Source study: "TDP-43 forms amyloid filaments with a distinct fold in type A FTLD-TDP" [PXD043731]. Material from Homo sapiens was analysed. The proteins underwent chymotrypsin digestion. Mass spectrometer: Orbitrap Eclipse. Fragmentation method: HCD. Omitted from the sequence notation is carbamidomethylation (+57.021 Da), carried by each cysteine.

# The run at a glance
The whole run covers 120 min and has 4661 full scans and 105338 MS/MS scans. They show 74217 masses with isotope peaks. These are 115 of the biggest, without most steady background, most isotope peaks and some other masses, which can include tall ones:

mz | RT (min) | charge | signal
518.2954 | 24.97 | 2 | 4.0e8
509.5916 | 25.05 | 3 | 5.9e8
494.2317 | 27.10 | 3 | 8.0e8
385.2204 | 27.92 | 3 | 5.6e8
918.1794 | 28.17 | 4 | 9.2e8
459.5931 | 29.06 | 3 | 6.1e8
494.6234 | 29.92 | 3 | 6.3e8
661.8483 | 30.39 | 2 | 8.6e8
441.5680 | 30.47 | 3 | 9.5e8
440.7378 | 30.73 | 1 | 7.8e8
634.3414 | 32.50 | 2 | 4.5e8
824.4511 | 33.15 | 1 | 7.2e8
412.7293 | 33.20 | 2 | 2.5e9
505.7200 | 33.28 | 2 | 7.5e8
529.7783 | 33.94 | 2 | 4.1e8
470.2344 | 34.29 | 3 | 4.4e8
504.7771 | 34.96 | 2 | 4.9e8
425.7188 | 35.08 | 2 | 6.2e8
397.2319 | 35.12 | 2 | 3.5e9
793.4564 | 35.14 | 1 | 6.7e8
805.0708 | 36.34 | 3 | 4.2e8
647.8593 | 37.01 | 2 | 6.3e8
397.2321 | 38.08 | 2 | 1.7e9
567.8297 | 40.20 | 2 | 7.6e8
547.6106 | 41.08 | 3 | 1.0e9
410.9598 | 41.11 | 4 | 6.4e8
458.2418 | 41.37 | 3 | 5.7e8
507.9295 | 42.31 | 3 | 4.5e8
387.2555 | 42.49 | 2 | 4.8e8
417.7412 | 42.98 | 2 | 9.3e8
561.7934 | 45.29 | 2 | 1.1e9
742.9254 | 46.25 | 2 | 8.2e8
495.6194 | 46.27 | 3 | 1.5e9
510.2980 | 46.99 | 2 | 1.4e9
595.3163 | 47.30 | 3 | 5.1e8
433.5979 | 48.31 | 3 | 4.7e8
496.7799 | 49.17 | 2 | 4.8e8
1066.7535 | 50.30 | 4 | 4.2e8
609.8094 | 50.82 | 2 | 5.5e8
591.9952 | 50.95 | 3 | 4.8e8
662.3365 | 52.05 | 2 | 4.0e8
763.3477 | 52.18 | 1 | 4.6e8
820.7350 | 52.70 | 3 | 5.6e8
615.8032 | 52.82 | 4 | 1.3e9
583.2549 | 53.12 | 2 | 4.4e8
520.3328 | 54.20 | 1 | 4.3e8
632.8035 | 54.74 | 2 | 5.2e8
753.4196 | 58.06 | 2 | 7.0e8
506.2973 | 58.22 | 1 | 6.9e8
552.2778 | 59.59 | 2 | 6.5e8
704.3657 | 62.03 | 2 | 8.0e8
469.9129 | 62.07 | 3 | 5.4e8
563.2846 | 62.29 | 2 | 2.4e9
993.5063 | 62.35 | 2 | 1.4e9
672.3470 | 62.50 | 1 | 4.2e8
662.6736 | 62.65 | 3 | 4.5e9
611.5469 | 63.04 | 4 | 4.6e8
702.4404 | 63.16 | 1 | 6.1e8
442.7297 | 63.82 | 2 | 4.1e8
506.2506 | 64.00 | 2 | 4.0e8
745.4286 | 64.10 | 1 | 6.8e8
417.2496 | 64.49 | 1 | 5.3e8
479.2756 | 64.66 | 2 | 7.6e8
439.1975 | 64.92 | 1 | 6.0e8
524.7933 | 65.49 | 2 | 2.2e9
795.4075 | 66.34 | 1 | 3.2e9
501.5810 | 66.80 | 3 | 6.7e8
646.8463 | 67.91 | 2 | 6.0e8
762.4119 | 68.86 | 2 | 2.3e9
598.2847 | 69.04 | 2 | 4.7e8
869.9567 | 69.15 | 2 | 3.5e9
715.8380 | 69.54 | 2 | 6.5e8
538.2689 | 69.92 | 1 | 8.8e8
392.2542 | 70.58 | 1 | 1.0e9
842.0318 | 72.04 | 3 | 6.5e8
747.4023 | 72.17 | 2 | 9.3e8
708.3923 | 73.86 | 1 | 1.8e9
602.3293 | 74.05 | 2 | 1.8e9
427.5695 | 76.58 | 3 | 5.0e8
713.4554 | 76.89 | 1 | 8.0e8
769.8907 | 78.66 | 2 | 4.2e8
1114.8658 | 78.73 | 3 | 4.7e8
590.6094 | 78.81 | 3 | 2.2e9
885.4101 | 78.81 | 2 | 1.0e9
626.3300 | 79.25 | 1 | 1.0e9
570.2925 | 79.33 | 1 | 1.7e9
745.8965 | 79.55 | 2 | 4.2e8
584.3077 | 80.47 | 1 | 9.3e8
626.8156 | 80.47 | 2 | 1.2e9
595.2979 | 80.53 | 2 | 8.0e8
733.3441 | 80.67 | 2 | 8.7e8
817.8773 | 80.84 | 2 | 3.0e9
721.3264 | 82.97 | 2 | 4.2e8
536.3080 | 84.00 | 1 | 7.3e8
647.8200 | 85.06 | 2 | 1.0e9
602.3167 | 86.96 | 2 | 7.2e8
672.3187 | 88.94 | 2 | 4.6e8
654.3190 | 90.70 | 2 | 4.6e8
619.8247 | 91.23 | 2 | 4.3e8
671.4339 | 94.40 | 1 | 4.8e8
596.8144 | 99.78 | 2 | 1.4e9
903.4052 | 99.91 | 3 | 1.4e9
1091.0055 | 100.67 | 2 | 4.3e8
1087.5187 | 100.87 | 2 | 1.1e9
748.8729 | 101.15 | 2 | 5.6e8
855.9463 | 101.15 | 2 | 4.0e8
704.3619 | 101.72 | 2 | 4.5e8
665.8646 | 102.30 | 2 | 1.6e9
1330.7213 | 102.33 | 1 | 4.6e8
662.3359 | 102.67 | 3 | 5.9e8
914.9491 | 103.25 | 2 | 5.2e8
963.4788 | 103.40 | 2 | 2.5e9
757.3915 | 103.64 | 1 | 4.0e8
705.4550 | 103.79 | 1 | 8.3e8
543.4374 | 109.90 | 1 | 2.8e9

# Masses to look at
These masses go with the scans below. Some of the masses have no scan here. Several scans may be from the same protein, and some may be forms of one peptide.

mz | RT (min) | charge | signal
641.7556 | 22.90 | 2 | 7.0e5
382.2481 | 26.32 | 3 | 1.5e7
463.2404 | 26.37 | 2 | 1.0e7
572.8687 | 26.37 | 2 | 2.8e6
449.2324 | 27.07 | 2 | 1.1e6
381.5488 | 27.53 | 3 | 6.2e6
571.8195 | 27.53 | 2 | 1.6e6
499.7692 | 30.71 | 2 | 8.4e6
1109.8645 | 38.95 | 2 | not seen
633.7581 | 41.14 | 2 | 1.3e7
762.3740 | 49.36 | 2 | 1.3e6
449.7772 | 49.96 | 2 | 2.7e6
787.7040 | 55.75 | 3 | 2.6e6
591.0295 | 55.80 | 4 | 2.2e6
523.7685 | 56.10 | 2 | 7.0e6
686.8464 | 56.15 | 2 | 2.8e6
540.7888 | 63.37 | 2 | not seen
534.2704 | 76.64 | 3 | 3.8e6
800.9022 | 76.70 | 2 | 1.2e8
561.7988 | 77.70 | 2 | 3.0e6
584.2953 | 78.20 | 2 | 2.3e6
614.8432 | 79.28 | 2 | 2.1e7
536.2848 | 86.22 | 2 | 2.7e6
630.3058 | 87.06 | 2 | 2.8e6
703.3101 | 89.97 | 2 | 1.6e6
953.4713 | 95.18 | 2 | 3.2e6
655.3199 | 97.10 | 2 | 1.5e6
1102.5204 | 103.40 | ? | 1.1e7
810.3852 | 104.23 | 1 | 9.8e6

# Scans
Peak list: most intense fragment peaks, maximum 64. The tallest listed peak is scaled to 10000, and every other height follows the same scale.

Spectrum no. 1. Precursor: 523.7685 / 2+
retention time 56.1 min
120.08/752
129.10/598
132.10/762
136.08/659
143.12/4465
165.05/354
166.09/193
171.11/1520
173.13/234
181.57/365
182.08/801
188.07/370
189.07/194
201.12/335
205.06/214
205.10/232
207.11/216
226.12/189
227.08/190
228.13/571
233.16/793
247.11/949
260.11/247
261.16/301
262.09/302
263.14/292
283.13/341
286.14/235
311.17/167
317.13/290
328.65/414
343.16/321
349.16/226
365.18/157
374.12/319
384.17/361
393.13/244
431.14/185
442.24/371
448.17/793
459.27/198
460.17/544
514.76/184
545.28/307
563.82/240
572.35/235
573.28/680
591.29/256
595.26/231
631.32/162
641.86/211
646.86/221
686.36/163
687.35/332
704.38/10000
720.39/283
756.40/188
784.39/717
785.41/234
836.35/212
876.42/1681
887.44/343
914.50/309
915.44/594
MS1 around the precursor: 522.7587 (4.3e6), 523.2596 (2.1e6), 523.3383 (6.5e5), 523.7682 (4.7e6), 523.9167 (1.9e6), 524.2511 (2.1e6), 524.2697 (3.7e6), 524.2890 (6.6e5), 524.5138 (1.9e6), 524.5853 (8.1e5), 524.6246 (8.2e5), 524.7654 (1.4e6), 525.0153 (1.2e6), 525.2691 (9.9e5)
Peptide call: GLGDPRSTML
Confidence: confident, 99%
Runners-up: -
From: Gamma-aminobutyric acid receptor subunit beta-2 (GABRB2, P47870)
Explained peaks: y6 704.38; a2 143.12; y8 876.42; b2 171.11; y1 132.10; b8 784.39; PRSTM internal 573.28; b3 228.13; PRST internal 442.24; y6-NH3 687.35; b4 343.16; y2 263.14; LGD internal 286.14; parent-H2O^2 514.76; y6-H2O 686.36

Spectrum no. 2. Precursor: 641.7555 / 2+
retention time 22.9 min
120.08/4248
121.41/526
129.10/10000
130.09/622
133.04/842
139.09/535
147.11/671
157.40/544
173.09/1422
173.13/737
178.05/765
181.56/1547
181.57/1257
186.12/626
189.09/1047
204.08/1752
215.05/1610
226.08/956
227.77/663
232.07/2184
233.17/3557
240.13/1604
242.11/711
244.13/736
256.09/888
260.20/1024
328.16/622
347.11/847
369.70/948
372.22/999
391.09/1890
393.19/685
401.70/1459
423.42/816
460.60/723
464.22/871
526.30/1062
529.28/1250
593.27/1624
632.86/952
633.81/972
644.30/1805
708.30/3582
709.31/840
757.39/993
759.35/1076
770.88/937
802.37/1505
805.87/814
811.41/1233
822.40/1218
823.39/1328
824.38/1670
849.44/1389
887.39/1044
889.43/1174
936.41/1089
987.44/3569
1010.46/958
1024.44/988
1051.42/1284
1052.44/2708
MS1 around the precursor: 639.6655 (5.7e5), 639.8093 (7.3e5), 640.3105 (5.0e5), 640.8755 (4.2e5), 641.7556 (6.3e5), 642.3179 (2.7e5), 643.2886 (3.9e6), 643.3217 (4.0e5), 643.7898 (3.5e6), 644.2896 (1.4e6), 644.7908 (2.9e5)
Peptide call: ACDDLDEAARM(ox)
Confidence: confident, 99%
Runners-up: -
From: Succinate--CoA ligase [ADP-forming] subunit beta, mitochondrial (SUCLA2, Q9P2R7)
Explained peaks: y6 708.30; y9-CH4SO 987.44; b2 232.07; y6-CH4SO 644.30; a2 204.08; y5 593.27; y9 1051.42; y8 936.41; y7-CH4SO 757.39; y4 464.22; b3 347.11; imm(C(cam)) 133.04; y3 393.19

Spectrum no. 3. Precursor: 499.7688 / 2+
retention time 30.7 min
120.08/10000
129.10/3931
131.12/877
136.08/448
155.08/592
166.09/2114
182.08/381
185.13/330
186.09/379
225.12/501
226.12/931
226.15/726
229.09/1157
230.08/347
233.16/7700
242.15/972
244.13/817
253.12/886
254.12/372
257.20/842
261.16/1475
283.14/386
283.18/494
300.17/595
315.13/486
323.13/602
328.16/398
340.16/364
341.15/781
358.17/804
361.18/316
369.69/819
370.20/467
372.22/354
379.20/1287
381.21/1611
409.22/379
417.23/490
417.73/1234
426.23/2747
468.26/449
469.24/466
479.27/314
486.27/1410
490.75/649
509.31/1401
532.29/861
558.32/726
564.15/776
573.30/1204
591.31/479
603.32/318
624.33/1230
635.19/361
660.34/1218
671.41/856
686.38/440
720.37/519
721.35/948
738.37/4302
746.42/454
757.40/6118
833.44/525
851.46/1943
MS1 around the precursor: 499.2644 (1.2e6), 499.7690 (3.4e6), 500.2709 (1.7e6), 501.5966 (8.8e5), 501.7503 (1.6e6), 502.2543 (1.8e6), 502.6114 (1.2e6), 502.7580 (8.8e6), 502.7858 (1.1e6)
Peptide call: FLNDKKSF
Confidence: confident, 99%
Runners-up: -
From: Gamma-aminobutyric acid receptor subunit beta-2 (GABRB2, P47870) (or a close relative)
Explained peaks: imm(F) 120.08; a2 233.16; y6 738.37; y7^2 426.23; y1 166.09; y7 851.46; y3 381.21; b2 261.16; NDKK internal 486.27; y4 509.31; y5 624.33; y6-NH3 721.35; y2 253.12; KK internal 257.20; y6^2 369.69; DK internal 244.13; b3-NH3 358.17; b7 833.44; y6-H2O 720.37; b7^2 417.23; b6 746.42; DKK internal 372.22; ND internal 230.08; y6-NH3^2 361.18

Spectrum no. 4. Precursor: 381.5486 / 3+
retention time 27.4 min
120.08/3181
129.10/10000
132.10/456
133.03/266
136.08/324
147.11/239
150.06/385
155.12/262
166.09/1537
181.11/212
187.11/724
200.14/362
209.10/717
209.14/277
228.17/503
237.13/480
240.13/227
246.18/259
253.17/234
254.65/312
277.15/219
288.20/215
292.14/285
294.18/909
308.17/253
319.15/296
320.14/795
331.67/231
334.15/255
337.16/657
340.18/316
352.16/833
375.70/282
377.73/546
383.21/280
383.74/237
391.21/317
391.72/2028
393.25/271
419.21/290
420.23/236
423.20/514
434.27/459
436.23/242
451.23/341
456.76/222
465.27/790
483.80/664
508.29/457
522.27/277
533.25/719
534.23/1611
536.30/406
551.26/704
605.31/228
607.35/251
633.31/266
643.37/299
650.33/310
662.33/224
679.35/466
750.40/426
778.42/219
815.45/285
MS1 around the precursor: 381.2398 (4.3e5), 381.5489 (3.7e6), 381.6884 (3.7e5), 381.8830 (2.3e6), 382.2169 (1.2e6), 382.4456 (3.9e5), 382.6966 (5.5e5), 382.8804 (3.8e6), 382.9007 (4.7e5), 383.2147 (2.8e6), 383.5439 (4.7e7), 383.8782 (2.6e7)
Peptide call: AKQAHVDVKF
Confidence: confident, 99%
Runners-up: -
From: Succinate--CoA ligase [ADP-forming] subunit beta, mitochondrial (SUCLA2, Q9P2R7)
Explained peaks: imm(F) 120.08; y1 166.09; y2 294.18; b7 750.40; b5 536.30; b2 200.14; y7 815.45; b7^2 375.70; y3 393.25; y5 607.35; y2-NH3 277.15

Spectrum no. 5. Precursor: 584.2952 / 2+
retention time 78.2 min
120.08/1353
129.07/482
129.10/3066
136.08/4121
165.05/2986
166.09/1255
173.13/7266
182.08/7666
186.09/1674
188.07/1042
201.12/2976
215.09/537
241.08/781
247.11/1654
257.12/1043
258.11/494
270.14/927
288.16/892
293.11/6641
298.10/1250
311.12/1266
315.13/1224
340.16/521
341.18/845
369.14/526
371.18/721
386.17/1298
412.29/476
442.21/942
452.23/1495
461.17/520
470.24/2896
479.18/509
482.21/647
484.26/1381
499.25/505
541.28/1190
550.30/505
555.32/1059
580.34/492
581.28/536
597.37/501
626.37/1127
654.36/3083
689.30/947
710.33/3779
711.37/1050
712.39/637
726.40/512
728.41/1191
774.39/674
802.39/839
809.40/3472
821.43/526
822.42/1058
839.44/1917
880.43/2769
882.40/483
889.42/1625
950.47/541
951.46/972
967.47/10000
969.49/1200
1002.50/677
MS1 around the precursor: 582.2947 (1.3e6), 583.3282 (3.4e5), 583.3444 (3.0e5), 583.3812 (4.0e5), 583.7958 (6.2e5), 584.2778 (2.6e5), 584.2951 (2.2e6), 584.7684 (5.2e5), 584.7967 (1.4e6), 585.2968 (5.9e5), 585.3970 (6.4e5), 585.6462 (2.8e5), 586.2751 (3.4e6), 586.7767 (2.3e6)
Peptide call: SLSAVCRDLF
Confidence: confident, 99%
Runners-up: -
From: F-box only protein 7 (FBXO7, Q9Y3I1)
Explained peaks: y8 967.47; a2 173.13; y5 710.33; y6 809.40; b2 201.12; y7 880.43; b8 889.42; imm(F) 120.08; y1 166.09; b3-H2O 270.14; b3 288.16; b4-H2O 341.18; b9 1002.50; b7 774.39; y4 550.30

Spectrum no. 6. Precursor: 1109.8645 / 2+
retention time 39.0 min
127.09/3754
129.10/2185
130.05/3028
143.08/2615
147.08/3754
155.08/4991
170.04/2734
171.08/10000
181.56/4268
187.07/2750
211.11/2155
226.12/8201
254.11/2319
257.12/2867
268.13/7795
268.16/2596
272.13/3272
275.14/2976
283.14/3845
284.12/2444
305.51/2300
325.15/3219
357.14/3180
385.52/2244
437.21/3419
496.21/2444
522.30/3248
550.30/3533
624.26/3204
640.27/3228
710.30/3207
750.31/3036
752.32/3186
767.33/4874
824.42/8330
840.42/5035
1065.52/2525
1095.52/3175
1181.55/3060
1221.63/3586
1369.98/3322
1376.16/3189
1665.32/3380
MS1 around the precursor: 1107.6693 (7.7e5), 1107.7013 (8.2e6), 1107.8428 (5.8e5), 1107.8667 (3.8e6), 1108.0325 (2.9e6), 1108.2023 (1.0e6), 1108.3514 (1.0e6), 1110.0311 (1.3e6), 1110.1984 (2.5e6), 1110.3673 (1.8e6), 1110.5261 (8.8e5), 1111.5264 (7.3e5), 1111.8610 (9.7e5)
Peptide call: no confident match

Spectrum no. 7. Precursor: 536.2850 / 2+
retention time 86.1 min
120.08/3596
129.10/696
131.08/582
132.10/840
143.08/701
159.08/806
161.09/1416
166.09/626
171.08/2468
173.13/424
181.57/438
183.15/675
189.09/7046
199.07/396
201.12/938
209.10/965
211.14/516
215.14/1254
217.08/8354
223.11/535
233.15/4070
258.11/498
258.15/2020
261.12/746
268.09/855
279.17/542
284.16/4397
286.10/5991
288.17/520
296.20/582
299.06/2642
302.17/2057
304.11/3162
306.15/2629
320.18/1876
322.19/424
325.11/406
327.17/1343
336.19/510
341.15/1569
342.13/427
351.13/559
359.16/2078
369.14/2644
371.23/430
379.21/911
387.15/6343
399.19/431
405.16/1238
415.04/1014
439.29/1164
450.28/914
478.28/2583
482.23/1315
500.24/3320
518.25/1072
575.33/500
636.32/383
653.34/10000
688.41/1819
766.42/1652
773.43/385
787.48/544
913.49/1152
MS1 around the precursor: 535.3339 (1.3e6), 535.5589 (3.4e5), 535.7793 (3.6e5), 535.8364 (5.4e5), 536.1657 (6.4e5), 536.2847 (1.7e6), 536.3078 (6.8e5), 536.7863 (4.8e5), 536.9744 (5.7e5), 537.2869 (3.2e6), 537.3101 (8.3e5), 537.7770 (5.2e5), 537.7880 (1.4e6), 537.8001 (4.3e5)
Peptide call: SAFLPARFY
Confidence: probable, 90%
Runners-up: -
From: 1-acyl-sn-glycerol-3-phosphate acyltransferase epsilon (AGPAT5, Q9NUQ2)
Explained peaks: y5 653.34; imm(F) 120.08; b3 306.15; y6 766.42; y5^2 327.17; y7 913.49; b2 159.08; a2 131.08; y5-NH3 636.32

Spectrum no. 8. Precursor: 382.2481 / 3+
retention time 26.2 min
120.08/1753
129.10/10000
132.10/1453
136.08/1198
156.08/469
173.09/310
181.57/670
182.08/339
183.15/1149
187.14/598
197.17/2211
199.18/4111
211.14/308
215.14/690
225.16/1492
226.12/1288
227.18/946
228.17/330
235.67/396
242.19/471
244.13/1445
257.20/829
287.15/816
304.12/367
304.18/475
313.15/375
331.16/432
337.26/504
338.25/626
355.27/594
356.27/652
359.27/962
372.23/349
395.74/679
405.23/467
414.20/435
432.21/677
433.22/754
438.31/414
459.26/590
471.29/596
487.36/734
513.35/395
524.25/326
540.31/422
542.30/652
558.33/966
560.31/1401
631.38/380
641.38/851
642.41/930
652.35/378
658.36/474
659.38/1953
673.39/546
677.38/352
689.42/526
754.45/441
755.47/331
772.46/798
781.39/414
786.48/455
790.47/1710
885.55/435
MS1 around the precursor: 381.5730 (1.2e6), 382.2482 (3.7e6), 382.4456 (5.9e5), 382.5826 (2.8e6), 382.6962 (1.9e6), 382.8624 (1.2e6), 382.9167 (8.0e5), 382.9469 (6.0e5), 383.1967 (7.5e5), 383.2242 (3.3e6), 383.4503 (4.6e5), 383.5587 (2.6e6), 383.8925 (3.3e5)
Peptide call: KLITSDKKVL
Confidence: confident, 99%
Runners-up: -
From: Succinate--CoA ligase [ADP-forming] subunit beta, mitochondrial (SUCLA2, Q9P2R7)
Explained peaks: y7 790.47; b2-NH3 225.16; y1 132.10; y3 359.27; y7-H2O 772.46; y4 487.36; y7^2 395.74; TSDK internal 432.21; KKV internal 356.27; b3-NH3 338.25; DKKV internal 471.29; b3 355.27; SDKK internal 459.26; y6 689.42; b3-H2O 337.26; b2 242.19; b7 786.48; y8-H2O 885.55; SDK internal 331.16; b4-H2O 438.31; y4-NH3^2 235.67; SDK-H2O internal 313.15; TSD internal 304.12; DKK internal 372.23

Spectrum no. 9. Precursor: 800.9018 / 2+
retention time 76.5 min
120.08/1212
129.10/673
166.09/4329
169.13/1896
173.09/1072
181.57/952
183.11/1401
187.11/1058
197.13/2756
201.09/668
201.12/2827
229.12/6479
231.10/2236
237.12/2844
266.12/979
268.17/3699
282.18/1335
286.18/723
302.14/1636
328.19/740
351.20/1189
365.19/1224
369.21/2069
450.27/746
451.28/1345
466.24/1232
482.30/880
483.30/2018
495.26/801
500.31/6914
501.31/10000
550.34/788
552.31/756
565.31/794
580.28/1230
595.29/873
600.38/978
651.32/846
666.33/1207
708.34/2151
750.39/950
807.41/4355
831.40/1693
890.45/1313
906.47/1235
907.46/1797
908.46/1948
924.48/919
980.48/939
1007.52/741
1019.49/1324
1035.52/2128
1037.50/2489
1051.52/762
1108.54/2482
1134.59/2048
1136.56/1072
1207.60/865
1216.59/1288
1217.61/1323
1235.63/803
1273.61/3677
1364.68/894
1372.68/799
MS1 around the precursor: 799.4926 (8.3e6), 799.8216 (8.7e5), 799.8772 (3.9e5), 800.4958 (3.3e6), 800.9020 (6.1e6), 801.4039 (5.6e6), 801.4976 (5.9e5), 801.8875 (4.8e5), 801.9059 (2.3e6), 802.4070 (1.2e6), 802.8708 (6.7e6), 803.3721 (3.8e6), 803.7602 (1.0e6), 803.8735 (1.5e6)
Peptide call: LDVGGGATVHQVTEAF
Confidence: confident, 99%
Runners-up: -
From: Succinate--CoA ligase [ADP-forming] subunit beta, mitochondrial (SUCLA2, Q9P2R7)
Explained peaks: b2 229.12; y1 166.09; y13 1273.61; y2 237.12; a2 201.12; b11 1035.52; b12 1134.59; b10 907.46; y7 831.40; TEA internal 302.14; b13-H2O 1217.61; y12 1216.59; TVHQ internal 466.24; y11^2 580.28; VHQ internal 365.19; imm(F) 120.08; b14 1364.68; b13 1235.63; y14 1372.68; a11 1007.52; b3 328.19

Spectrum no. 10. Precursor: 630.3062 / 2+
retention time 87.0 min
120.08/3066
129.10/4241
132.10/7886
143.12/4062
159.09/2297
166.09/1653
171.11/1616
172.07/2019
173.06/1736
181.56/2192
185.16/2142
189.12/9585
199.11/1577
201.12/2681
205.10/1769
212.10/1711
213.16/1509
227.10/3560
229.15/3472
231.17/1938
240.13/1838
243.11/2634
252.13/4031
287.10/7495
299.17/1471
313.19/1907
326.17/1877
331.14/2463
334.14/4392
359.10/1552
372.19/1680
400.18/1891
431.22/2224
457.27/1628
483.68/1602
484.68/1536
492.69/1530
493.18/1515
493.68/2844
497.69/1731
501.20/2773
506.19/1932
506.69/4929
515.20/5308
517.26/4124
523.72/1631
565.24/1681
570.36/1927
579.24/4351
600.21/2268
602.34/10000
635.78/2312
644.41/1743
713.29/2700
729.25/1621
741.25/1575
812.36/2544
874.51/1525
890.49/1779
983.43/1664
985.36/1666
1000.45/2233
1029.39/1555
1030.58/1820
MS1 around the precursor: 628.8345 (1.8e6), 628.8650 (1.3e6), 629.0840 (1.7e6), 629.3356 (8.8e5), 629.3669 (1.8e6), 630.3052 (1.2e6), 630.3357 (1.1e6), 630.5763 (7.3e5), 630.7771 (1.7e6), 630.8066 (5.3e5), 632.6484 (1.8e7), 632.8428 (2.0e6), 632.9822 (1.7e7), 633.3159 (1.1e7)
Peptide call: DGNIGCLVNGAGL
Confidence: confident, 99%
Runners-up: -
From: Succinate--CoA ligase [ADP-forming] subunit beta, mitochondrial (SUCLA2, Q9P2R7)
Explained peaks: y2 189.12; y1 132.10; b3 287.10; b7-NH3 713.29; NGA internal 243.11; b8-NH3 812.36; IGC internal 331.14; b6-NH3 600.21; b10 1000.45; y5 431.22; b4 400.18; b2 173.06; a4 372.19; b10-NH3 983.43; y2-H2O 171.11; y4-H2O 299.17

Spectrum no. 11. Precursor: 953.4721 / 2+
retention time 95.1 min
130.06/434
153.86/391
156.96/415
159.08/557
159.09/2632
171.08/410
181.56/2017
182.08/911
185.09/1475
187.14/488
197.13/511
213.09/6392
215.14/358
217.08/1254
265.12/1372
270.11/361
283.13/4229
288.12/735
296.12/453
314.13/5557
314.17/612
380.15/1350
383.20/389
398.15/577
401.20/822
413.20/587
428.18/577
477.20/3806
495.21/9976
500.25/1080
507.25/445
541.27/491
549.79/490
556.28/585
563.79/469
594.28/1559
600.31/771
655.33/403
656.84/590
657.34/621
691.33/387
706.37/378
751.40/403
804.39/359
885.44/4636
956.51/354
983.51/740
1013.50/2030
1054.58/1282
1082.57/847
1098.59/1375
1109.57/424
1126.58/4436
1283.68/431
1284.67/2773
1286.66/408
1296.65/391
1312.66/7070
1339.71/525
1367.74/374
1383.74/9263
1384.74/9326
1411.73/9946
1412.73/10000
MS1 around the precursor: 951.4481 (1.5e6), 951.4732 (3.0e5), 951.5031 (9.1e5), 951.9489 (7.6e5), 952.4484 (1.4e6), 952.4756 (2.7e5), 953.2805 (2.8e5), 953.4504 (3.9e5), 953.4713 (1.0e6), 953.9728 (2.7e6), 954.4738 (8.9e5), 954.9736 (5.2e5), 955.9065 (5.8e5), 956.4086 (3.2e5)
Peptide call: TLDNRVADQLWVPDTY
Confidence: confident, 99%
Runners-up: -
From: Gamma-aminobutyric acid receptor subunit beta-2 (GABRB2, P47870) (or a close relative)
Explained peaks: b12 isotope 1412.73; y4 495.21; b12 1411.73; a12 isotope 1384.74; a12 1383.74; b11 1312.66; PD internal 213.09; PDT internal 314.13; b8 885.44; b10 1126.58; y2 283.13; y4-H2O 477.20; a11 1284.67; imm(W) 159.09; b9 1013.50; y5 594.28; PD-CO internal 185.09; a10 1098.59; y2-H2O 265.12; y3-H2O 380.15; DT internal 217.08; y1 182.08; b5 600.31; VPDT internal 413.20; y3 398.15; b2-H2O 197.13; a2 187.14; b10^2 563.79; PDT-H2O internal 296.12; b9^2 507.25; b12^2 706.37; b2 215.14

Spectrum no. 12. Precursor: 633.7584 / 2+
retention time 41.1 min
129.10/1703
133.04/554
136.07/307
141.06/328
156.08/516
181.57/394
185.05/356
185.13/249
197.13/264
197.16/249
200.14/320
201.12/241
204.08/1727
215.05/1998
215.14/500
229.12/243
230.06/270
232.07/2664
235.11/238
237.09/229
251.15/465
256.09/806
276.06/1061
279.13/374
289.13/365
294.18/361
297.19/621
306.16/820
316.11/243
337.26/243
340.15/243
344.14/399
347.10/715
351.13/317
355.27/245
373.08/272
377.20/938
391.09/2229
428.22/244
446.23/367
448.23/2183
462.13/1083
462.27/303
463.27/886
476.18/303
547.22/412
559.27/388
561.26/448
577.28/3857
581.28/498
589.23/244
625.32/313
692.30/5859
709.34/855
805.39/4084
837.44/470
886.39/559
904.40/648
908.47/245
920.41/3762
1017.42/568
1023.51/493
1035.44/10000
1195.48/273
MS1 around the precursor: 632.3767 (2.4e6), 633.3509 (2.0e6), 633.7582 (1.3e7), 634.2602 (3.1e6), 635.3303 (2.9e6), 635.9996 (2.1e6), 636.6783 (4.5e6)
Against scan 2, this peptide measures about 15.99 Da lighter. The peaks in common include scan 2's b2 and b3. Moved by the same mass: that scan's y3 to 377.20, y4 to 448.23, y5 to 577.28, y6 to 692.30, y8 to 920.41.
Peptide call: ACDDLDEAARM
Confidence: confident, 99%
Runners-up: -
From: Succinate--CoA ligase [ADP-forming] subunit beta, mitochondrial (SUCLA2, Q9P2R7)
Explained peaks: y9 1035.44; y6 692.30; y7 805.39; y5 577.28; y8 920.41; b2 232.07; CDD internal 391.09; y4 448.23; a2 204.08; b4 462.13; CD internal 276.06; y3 377.20; y2 306.16; b3 347.10; y9-H2O 1017.42; imm(C(cam)) 133.04; DDL internal 344.14; y5-H2O 559.27; y2-NH3 289.13; y10 1195.48; y10-H2O^2 589.23; DEA internal 316.11; DL internal 229.12; DL-CO internal 201.12

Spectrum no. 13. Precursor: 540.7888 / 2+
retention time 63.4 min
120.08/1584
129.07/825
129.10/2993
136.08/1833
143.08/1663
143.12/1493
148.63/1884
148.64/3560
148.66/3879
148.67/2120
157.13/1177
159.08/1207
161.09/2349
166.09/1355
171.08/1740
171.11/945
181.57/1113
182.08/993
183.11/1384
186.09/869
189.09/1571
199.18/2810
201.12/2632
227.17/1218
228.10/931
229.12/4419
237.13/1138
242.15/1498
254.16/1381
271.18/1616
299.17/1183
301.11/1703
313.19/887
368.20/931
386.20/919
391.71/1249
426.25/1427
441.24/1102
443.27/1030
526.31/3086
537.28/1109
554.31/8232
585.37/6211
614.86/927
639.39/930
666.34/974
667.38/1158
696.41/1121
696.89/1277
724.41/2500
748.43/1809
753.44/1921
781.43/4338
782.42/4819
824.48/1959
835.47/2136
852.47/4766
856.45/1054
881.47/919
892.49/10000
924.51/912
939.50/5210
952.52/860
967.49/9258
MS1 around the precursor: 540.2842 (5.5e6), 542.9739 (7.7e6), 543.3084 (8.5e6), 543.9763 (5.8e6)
Peptide call: STGSYPRLSL
Confidence: probable, 90%
Runners-up: -
From: Gamma-aminobutyric acid receptor subunit beta-2 (GABRB2, P47870)
Explained peaks: y8 892.49; y5 585.37; y2-H2O 201.12; a2 161.09; y7 835.47; imm(Y) 136.08; y6 748.43; b2-H2O 171.08; b2 189.09; b3-H2O 228.10

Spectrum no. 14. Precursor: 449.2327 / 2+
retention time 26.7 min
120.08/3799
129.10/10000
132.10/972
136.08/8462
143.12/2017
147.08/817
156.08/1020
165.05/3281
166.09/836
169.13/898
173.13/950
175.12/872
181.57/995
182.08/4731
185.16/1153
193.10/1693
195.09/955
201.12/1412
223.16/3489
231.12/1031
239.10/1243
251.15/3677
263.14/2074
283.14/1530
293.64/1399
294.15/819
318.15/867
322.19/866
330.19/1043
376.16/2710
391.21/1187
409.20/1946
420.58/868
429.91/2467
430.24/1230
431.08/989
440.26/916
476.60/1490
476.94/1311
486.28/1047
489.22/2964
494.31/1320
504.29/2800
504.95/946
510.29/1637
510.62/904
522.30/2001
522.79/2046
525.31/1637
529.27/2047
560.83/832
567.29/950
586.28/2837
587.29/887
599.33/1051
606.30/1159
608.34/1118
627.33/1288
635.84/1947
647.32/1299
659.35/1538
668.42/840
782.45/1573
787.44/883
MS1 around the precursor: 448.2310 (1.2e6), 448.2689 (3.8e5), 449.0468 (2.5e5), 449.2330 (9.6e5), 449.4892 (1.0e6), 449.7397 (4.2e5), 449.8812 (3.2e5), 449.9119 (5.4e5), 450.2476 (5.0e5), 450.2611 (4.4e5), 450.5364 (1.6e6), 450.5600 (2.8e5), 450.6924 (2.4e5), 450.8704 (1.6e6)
Peptide call: HLASIHGY
Confidence: confident, 99%
Runners-up: -
From: NF-kappa-B inhibitor alpha (NFKBIA, P25963)
Explained peaks: imm(Y) 136.08; y1 182.08; b2 251.15; a2 223.16; b5-H2O 504.29; y3 376.16; b5 522.30; a5 494.31; y6 647.32; y2 239.10; b4-H2O 391.21; b6^2 330.19; b3 322.19

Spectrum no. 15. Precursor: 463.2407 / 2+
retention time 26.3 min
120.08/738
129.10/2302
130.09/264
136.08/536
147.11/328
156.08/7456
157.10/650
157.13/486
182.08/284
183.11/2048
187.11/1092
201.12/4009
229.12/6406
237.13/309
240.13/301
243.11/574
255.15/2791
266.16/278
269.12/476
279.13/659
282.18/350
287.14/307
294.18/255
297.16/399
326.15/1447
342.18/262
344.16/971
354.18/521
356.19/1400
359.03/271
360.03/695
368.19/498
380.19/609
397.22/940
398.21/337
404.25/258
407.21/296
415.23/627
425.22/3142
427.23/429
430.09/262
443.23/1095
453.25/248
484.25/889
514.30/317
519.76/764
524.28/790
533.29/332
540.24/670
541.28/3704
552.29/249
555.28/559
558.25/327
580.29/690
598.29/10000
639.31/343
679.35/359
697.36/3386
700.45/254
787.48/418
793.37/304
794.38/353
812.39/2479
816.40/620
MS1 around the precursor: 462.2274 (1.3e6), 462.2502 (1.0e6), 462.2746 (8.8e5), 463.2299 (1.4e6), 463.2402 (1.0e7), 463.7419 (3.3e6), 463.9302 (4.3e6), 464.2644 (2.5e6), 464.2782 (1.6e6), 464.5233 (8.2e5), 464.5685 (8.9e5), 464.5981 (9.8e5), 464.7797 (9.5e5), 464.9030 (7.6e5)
Relative to scan 9, this peptide measures about 675.32 Da lighter. Recurring here: that scan's b2. Shifted by that mass: scan 9's y7 to 156.08 (y1 here), y12 to 541.28 (y6 here), y13 to 598.29 (y7 here), y14 to 697.36 (y8 here).
Peptide call: LDVGGGATVH
Confidence: confident, 99%
Runners-up: -
From: Succinate--CoA ligase [ADP-forming] subunit beta, mitochondrial (SUCLA2, Q9P2R7)
Explained peaks: y7 598.29; y1 156.08; b2 229.12; a2 201.12; y6 541.28; y8 697.36; y2 255.15; y9 812.39; VG-CO internal 129.10; y3 356.19; y5 484.25; y7-H2O 580.29; VG internal 157.10; GGGA internal 243.11; y4 427.23; y8-H2O 679.35; y9-H2O 794.38; y2-H2O 237.13; GGAT internal 287.14

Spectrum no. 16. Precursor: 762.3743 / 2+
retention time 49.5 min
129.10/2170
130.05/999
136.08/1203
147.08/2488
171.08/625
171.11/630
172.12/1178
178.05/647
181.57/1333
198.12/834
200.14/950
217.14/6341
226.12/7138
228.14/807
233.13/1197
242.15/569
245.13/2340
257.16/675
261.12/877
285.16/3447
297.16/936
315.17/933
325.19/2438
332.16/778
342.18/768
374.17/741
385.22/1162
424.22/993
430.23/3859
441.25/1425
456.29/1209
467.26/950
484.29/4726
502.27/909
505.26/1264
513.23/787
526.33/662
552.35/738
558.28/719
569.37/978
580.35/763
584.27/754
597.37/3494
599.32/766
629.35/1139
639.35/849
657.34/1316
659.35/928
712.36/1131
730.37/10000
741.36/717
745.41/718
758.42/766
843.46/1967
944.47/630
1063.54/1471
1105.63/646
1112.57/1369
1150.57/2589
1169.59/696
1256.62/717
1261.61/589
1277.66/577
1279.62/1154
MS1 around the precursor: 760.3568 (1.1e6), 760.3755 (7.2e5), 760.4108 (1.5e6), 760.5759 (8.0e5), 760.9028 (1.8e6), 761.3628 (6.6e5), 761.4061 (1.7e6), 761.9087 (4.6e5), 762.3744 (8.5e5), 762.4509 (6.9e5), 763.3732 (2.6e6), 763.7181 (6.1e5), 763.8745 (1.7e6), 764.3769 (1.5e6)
Peptide call: MLESGYIPQGTEAK
Confidence: probable, 90%
Runners-up: -
From: F-box only protein 7 (FBXO7, Q9Y3I1)
Explained peaks: y7 730.37; a2 217.14; y4-H2O 430.23; y11 1150.57; b2 245.13; y1-H2O 129.10; y8 843.46; y10 1063.54; y5 505.26; imm(Y) 136.08; y12 1279.62; y7-H2O 712.36; y2-H2O 200.14; PQGTE internal 513.23; PQGTEA internal 584.27; b3 374.17; y12-H2O 1261.61

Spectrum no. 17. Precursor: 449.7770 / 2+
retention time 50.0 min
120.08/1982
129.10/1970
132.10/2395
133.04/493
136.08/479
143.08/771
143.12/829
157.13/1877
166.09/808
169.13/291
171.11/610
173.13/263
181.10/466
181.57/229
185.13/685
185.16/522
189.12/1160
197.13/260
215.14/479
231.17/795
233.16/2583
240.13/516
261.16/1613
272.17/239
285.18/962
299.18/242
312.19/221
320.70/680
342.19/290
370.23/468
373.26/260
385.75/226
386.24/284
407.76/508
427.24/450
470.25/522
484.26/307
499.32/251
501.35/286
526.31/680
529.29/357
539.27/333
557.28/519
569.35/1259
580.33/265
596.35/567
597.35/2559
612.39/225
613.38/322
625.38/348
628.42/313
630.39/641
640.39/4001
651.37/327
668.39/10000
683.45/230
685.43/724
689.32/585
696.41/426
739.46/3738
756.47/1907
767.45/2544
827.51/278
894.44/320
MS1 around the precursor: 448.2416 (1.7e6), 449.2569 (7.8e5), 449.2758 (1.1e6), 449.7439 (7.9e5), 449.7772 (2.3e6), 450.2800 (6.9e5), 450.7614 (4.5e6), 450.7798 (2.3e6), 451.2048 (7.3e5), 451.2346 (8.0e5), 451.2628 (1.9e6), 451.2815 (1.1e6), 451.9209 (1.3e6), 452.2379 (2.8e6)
Peptide call: AAQRGLAVL
Confidence: likely, 70%
Runners-up: AAAGGRLAVL (unlikely, 25%)
The evidence is split between these peptides.
From: 1-acyl-sn-glycerol-3-phosphate acyltransferase epsilon (AGPAT5, Q9NUQ2), if the peptide is right
Explained peaks, assuming the first: b7 668.39; a7 640.39; a8 739.46; b6 597.35; b8 767.45; y1 132.10; y7 756.47; LA-CO internal 157.13; a6 569.35; GL-CO internal 143.12; y2 231.17; b2 143.08; LA internal 185.13; GL internal 171.11; b4 427.24; b7-NH3 651.37; y6 628.42; b5 484.26; QRG internal 342.19; y8 827.51; b6-NH3 580.33; b6^2 299.18

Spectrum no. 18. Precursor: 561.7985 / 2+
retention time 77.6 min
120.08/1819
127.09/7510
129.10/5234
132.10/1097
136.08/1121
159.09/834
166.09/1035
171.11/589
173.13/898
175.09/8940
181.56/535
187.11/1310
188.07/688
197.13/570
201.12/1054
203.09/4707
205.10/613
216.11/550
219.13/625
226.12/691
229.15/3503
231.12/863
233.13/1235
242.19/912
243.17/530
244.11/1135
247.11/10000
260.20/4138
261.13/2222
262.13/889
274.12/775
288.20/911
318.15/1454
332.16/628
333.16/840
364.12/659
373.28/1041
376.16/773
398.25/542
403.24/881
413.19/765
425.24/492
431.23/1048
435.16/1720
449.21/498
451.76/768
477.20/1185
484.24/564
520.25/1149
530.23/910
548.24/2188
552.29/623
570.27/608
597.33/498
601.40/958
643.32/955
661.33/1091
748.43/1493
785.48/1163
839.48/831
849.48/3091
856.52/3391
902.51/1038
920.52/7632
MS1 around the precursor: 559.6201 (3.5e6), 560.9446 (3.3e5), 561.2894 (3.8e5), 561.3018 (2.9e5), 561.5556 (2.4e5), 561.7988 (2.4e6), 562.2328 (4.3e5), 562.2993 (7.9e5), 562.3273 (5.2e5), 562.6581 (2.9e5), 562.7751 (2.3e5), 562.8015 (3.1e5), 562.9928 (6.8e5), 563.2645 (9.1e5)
Peptide call: AMATM(ox)DIIKL
Confidence: confident, 99%
Runners-up: -
From: Succinate--CoA ligase [ADP-forming] subunit beta, mitochondrial (SUCLA2, Q9P2R7)
Explained peaks: a2 175.09; y8 920.52; b2 203.09; y2 260.20; y8-CH4SO 856.52; y7 849.48; ATM(ox)D internal 435.16; y6 748.43; TM(ox)DI internal 477.20; y7-CH4SO 785.48; y1 132.10; y3 373.28; y8-H2O 902.51; y5 601.40; y2-H2O 242.19; b3 274.12; M(ox)DI internal 376.16; y8-H2O^2 451.76; TM(ox)D internal 364.12; y2-NH3 243.17; y7^2 425.24

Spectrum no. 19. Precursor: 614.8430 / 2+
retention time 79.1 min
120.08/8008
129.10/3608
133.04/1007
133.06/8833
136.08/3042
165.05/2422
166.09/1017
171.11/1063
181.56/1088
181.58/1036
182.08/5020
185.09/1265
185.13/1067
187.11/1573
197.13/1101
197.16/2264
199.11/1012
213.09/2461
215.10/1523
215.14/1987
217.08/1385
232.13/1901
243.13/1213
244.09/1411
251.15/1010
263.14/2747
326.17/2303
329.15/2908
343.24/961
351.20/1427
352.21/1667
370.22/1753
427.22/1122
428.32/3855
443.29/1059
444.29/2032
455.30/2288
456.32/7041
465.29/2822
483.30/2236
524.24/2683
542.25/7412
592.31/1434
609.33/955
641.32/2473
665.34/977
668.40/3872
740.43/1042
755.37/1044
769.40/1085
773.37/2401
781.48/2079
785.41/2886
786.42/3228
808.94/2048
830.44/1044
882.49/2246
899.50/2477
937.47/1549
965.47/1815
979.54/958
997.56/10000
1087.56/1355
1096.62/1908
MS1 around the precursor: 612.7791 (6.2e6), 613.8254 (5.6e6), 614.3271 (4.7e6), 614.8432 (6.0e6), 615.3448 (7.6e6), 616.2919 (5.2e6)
Peptide call: KITIPDLTDVN
Confidence: confident, 99%
Runners-up: -
From: Gamma-aminobutyric acid receptor subunit beta-2 (GABRB2, P47870)
Explained peaks: b9 997.56; y1 133.06; PDLTD internal 542.25; b4 456.32; b6 668.40; a4 428.32; y3-H2O 329.15; PDLTDV internal 641.32; y7 773.37; IPD internal 326.17; b7 781.48; b10 1096.62; y2 232.13; y2-NH3 215.10; TIPD internal 427.22; y7-H2O 755.37; b3 343.24; b9-H2O 979.54

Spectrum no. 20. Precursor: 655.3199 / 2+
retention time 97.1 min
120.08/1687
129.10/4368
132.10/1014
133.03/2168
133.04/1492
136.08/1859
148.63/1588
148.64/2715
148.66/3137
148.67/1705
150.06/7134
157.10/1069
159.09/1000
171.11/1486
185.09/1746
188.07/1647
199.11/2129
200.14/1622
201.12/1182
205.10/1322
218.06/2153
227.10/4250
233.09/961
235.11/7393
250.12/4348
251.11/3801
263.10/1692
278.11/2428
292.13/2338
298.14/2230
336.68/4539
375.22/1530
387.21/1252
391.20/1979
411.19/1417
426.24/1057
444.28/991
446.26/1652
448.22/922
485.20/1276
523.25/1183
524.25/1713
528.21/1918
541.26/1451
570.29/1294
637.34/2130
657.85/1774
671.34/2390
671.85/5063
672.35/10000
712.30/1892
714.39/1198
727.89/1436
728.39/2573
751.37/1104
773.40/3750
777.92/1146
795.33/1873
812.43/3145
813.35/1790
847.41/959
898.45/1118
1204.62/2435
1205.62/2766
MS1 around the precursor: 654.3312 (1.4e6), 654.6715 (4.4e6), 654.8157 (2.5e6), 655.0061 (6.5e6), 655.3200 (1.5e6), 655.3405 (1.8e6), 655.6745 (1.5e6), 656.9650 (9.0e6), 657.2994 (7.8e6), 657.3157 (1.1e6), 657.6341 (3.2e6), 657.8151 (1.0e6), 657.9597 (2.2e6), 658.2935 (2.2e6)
Peptide call: NYIGLDGNIGCL at M+1
Confidence: likely, 80%
Runners-up: -
From: Succinate--CoA ligase [ADP-forming] subunit beta, mitochondrial (SUCLA2, Q9P2R7), if the peptide is right
Explained peaks: a2 250.12; b2 278.11; y2 292.13; b3 391.20; imm(Y) 136.08; imm(C(cam)) 133.04; y1 132.10; b8 847.41; b4 448.22

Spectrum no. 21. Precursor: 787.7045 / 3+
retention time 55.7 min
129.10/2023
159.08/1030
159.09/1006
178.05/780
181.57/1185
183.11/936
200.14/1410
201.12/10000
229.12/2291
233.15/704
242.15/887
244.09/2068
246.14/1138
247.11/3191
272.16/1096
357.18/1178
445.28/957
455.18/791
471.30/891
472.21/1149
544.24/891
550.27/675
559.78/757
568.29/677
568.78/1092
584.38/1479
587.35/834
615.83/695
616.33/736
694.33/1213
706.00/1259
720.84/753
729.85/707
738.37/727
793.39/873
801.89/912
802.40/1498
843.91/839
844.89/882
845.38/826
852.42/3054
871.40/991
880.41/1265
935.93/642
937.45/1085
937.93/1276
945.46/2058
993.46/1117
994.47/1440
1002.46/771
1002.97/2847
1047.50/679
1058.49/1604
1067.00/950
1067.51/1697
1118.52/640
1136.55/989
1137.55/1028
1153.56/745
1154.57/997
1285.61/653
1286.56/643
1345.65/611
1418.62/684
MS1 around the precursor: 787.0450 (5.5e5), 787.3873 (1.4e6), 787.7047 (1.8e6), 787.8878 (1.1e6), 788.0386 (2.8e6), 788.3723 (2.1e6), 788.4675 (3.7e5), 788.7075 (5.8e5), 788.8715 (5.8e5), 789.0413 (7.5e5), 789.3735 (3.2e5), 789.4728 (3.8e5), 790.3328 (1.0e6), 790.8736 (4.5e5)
Peptide call: DLQDWTQEDERDKDAAKANL
Confidence: confident, 99%
Runners-up: -
From: Succinate--CoA ligase [ADP-forming] subunit beta, mitochondrial (SUCLA2, Q9P2R7)
Explained peaks: a2 201.12; y15^2 852.42; y17^2 1002.97; b2 229.12; QD internal 244.09; y16^2 945.46; y18^2 isotope 1067.51; b18^2 1058.49; y14^2 isotope 802.40; y17-NH3^2 994.47; AK internal 200.14; b3 357.18; b4 472.21; y2 246.14; imm(W) 159.09; y4 445.28; y18^2 1067.00; y14^2 801.89; LQ internal 242.15; y14-NH3^2 793.39; y15-NH3^2 843.91; y6 587.35; b4-NH3 455.18; y11^2 isotope 616.33; y11^2 615.83

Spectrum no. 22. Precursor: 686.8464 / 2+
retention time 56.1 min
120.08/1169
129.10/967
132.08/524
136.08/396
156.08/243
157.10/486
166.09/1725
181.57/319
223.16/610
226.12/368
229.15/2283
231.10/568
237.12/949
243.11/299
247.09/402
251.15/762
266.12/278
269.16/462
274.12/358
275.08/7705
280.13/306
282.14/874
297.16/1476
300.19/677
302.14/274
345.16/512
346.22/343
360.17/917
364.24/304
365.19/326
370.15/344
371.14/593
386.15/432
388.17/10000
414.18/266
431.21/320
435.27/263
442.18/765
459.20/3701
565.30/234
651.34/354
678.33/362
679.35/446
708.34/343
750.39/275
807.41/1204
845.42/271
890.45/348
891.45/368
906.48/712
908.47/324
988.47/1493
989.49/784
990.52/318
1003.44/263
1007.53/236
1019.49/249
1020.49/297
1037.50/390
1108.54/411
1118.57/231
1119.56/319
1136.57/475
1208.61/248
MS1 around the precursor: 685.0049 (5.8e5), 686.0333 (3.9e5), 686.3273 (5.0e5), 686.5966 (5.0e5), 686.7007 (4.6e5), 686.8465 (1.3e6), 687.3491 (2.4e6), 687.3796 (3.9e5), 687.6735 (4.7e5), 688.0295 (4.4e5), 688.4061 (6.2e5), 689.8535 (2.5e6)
Relative to scan 9, this peptide measures about 228.11 Da lighter. The peaks in common include that scan's y1 and y2. Shifted by that mass: scan 9's b10 to 679.35 (b8 here), b11 to 807.41 (b9 here), b12 to 906.48 (b10 here), b13 to 1007.53 (b11 here), b14 to 1136.57 (b12 here).
Peptide call: VGGGATVHQVTEAF
Confidence: probable, 95%
Runners-up: -
From: Succinate--CoA ligase [ADP-forming] subunit beta, mitochondrial (SUCLA2, Q9P2R7)
Explained peaks: y1 166.09; b9 807.41; imm(F) 120.08; a2 129.10; y2 237.12; b10 906.48; b2 157.10; b12 1136.57; b8 679.35; parent-NH3^2 678.33; b11 1007.53

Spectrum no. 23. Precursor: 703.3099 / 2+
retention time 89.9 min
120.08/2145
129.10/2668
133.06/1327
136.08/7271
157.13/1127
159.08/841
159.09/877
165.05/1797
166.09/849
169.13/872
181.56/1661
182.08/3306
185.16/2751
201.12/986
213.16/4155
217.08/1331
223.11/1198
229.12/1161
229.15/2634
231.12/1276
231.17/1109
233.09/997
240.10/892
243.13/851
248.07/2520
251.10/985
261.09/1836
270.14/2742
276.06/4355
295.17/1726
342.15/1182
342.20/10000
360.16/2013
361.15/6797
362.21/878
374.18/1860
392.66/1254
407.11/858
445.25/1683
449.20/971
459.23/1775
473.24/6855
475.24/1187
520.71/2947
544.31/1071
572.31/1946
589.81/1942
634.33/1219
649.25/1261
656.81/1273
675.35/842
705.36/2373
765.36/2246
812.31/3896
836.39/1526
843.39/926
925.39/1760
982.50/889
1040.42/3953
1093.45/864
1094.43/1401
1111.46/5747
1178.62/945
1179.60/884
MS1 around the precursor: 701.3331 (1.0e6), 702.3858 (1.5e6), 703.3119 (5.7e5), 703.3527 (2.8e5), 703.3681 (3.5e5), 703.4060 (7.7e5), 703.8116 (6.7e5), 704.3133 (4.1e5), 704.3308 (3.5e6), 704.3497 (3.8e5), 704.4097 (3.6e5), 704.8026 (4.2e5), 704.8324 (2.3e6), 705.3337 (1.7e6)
Peptide call: DCMKNYLDAIY
Confidence: confident, 99%
Runners-up: -
From: 1-acyl-sn-glycerol-3-phosphate acyltransferase epsilon (AGPAT5, Q9NUQ2)
Explained peaks: imm(Y) 136.08; b9 1111.46; b2 276.06; b8 1040.42; b6 812.31; y1 182.08; b8^2 520.71; a2 248.07; b7 925.39; y2 295.17; b9-NH3 1094.43; b5 649.25; y8-NH3 982.50; b9-H2O 1093.45; b3 407.11

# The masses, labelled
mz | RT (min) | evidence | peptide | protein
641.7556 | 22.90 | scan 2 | ACDDLDEAARM(ox) | SUCLA2
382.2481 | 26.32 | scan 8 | KLITSDKKVL | SUCLA2
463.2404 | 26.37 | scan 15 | LDVGGGATVH | SUCLA2
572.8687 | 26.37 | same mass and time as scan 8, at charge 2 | KLITSDKKVL | SUCLA2
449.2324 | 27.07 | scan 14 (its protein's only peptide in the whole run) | HLASIHGY | NFKBIA (rests on one peptide)
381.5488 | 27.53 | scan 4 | AKQAHVDVKF | SUCLA2
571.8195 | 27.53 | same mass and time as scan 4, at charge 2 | AKQAHVDVKF | SUCLA2
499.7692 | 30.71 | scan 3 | FLNDKKSF | GABRB2 (or a close relative)
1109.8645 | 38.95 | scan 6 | unknown | -
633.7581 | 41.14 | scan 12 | ACDDLDEAARM | SUCLA2
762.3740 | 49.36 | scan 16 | MLESGYIPQGTEAK | FBXO7
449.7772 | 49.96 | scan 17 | AAQRGLAVL (uncertain) | AGPAT5, if the peptide is right
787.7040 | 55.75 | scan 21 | DLQDWTQEDERDKDAAKANL | SUCLA2
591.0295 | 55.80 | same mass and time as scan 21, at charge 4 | DLQDWTQEDERDKDAAKANL | SUCLA2
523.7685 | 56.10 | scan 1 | GLGDPRSTML | GABRB2
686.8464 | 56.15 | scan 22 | VGGGATVHQVTEAF | SUCLA2
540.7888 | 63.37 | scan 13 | STGSYPRLSL | GABRB2
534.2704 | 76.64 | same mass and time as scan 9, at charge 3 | LDVGGGATVHQVTEAF | SUCLA2
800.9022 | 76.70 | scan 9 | LDVGGGATVHQVTEAF | SUCLA2
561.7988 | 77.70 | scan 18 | AMATM(ox)DIIKL | SUCLA2
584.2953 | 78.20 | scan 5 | SLSAVCRDLF | FBXO7
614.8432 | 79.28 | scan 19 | KITIPDLTDVN | GABRB2
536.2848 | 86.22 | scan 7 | SAFLPARFY | AGPAT5
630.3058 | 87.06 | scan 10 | DGNIGCLVNGAGL | SUCLA2
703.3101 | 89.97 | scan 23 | DCMKNYLDAIY | AGPAT5
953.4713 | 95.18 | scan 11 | TLDNRVADQLWVPDTY | GABRB2 (or a close relative)
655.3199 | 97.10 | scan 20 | NYIGLDGNIGCL at M+1 (uncertain) | SUCLA2, if the peptide is right
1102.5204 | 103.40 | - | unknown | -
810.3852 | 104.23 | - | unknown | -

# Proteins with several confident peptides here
- Scans 1, 3, 11, 13 and 19: 5 peptides of Gamma-aminobutyric acid receptor subunit beta-2 (GABRB2, P47870). These scans cover residues 106-129, 225-234, 423-432 and 475-485 of its 512 residues. 2 of the peptides could also come from a close relative.
- Scans 2, 4, 8, 9, 10, 12, 15, 18, 21 and 22: 9 peptides of Succinate--CoA ligase [ADP-forming] subunit beta, mitochondrial (SUCLA2, Q9P2R7). These scans cover residues 290-309, 315-337, 346-371, 429-439 and 450-459 of its 463 residues. Scan 20 may belong here too.
- Scans 5 and 16: 2 peptides of F-box only protein 7 (FBXO7, Q9Y3I1). These scans cover residues 207-220 and 354-363 of its 522 residues.
- Scans 7 and 23: 2 peptides of 1-acyl-sn-glycerol-3-phosphate acyltransferase epsilon (AGPAT5, Q9NUQ2). These scans cover residues 39-47 and 216-226 of its 364 residues. Scan 17 may belong here too.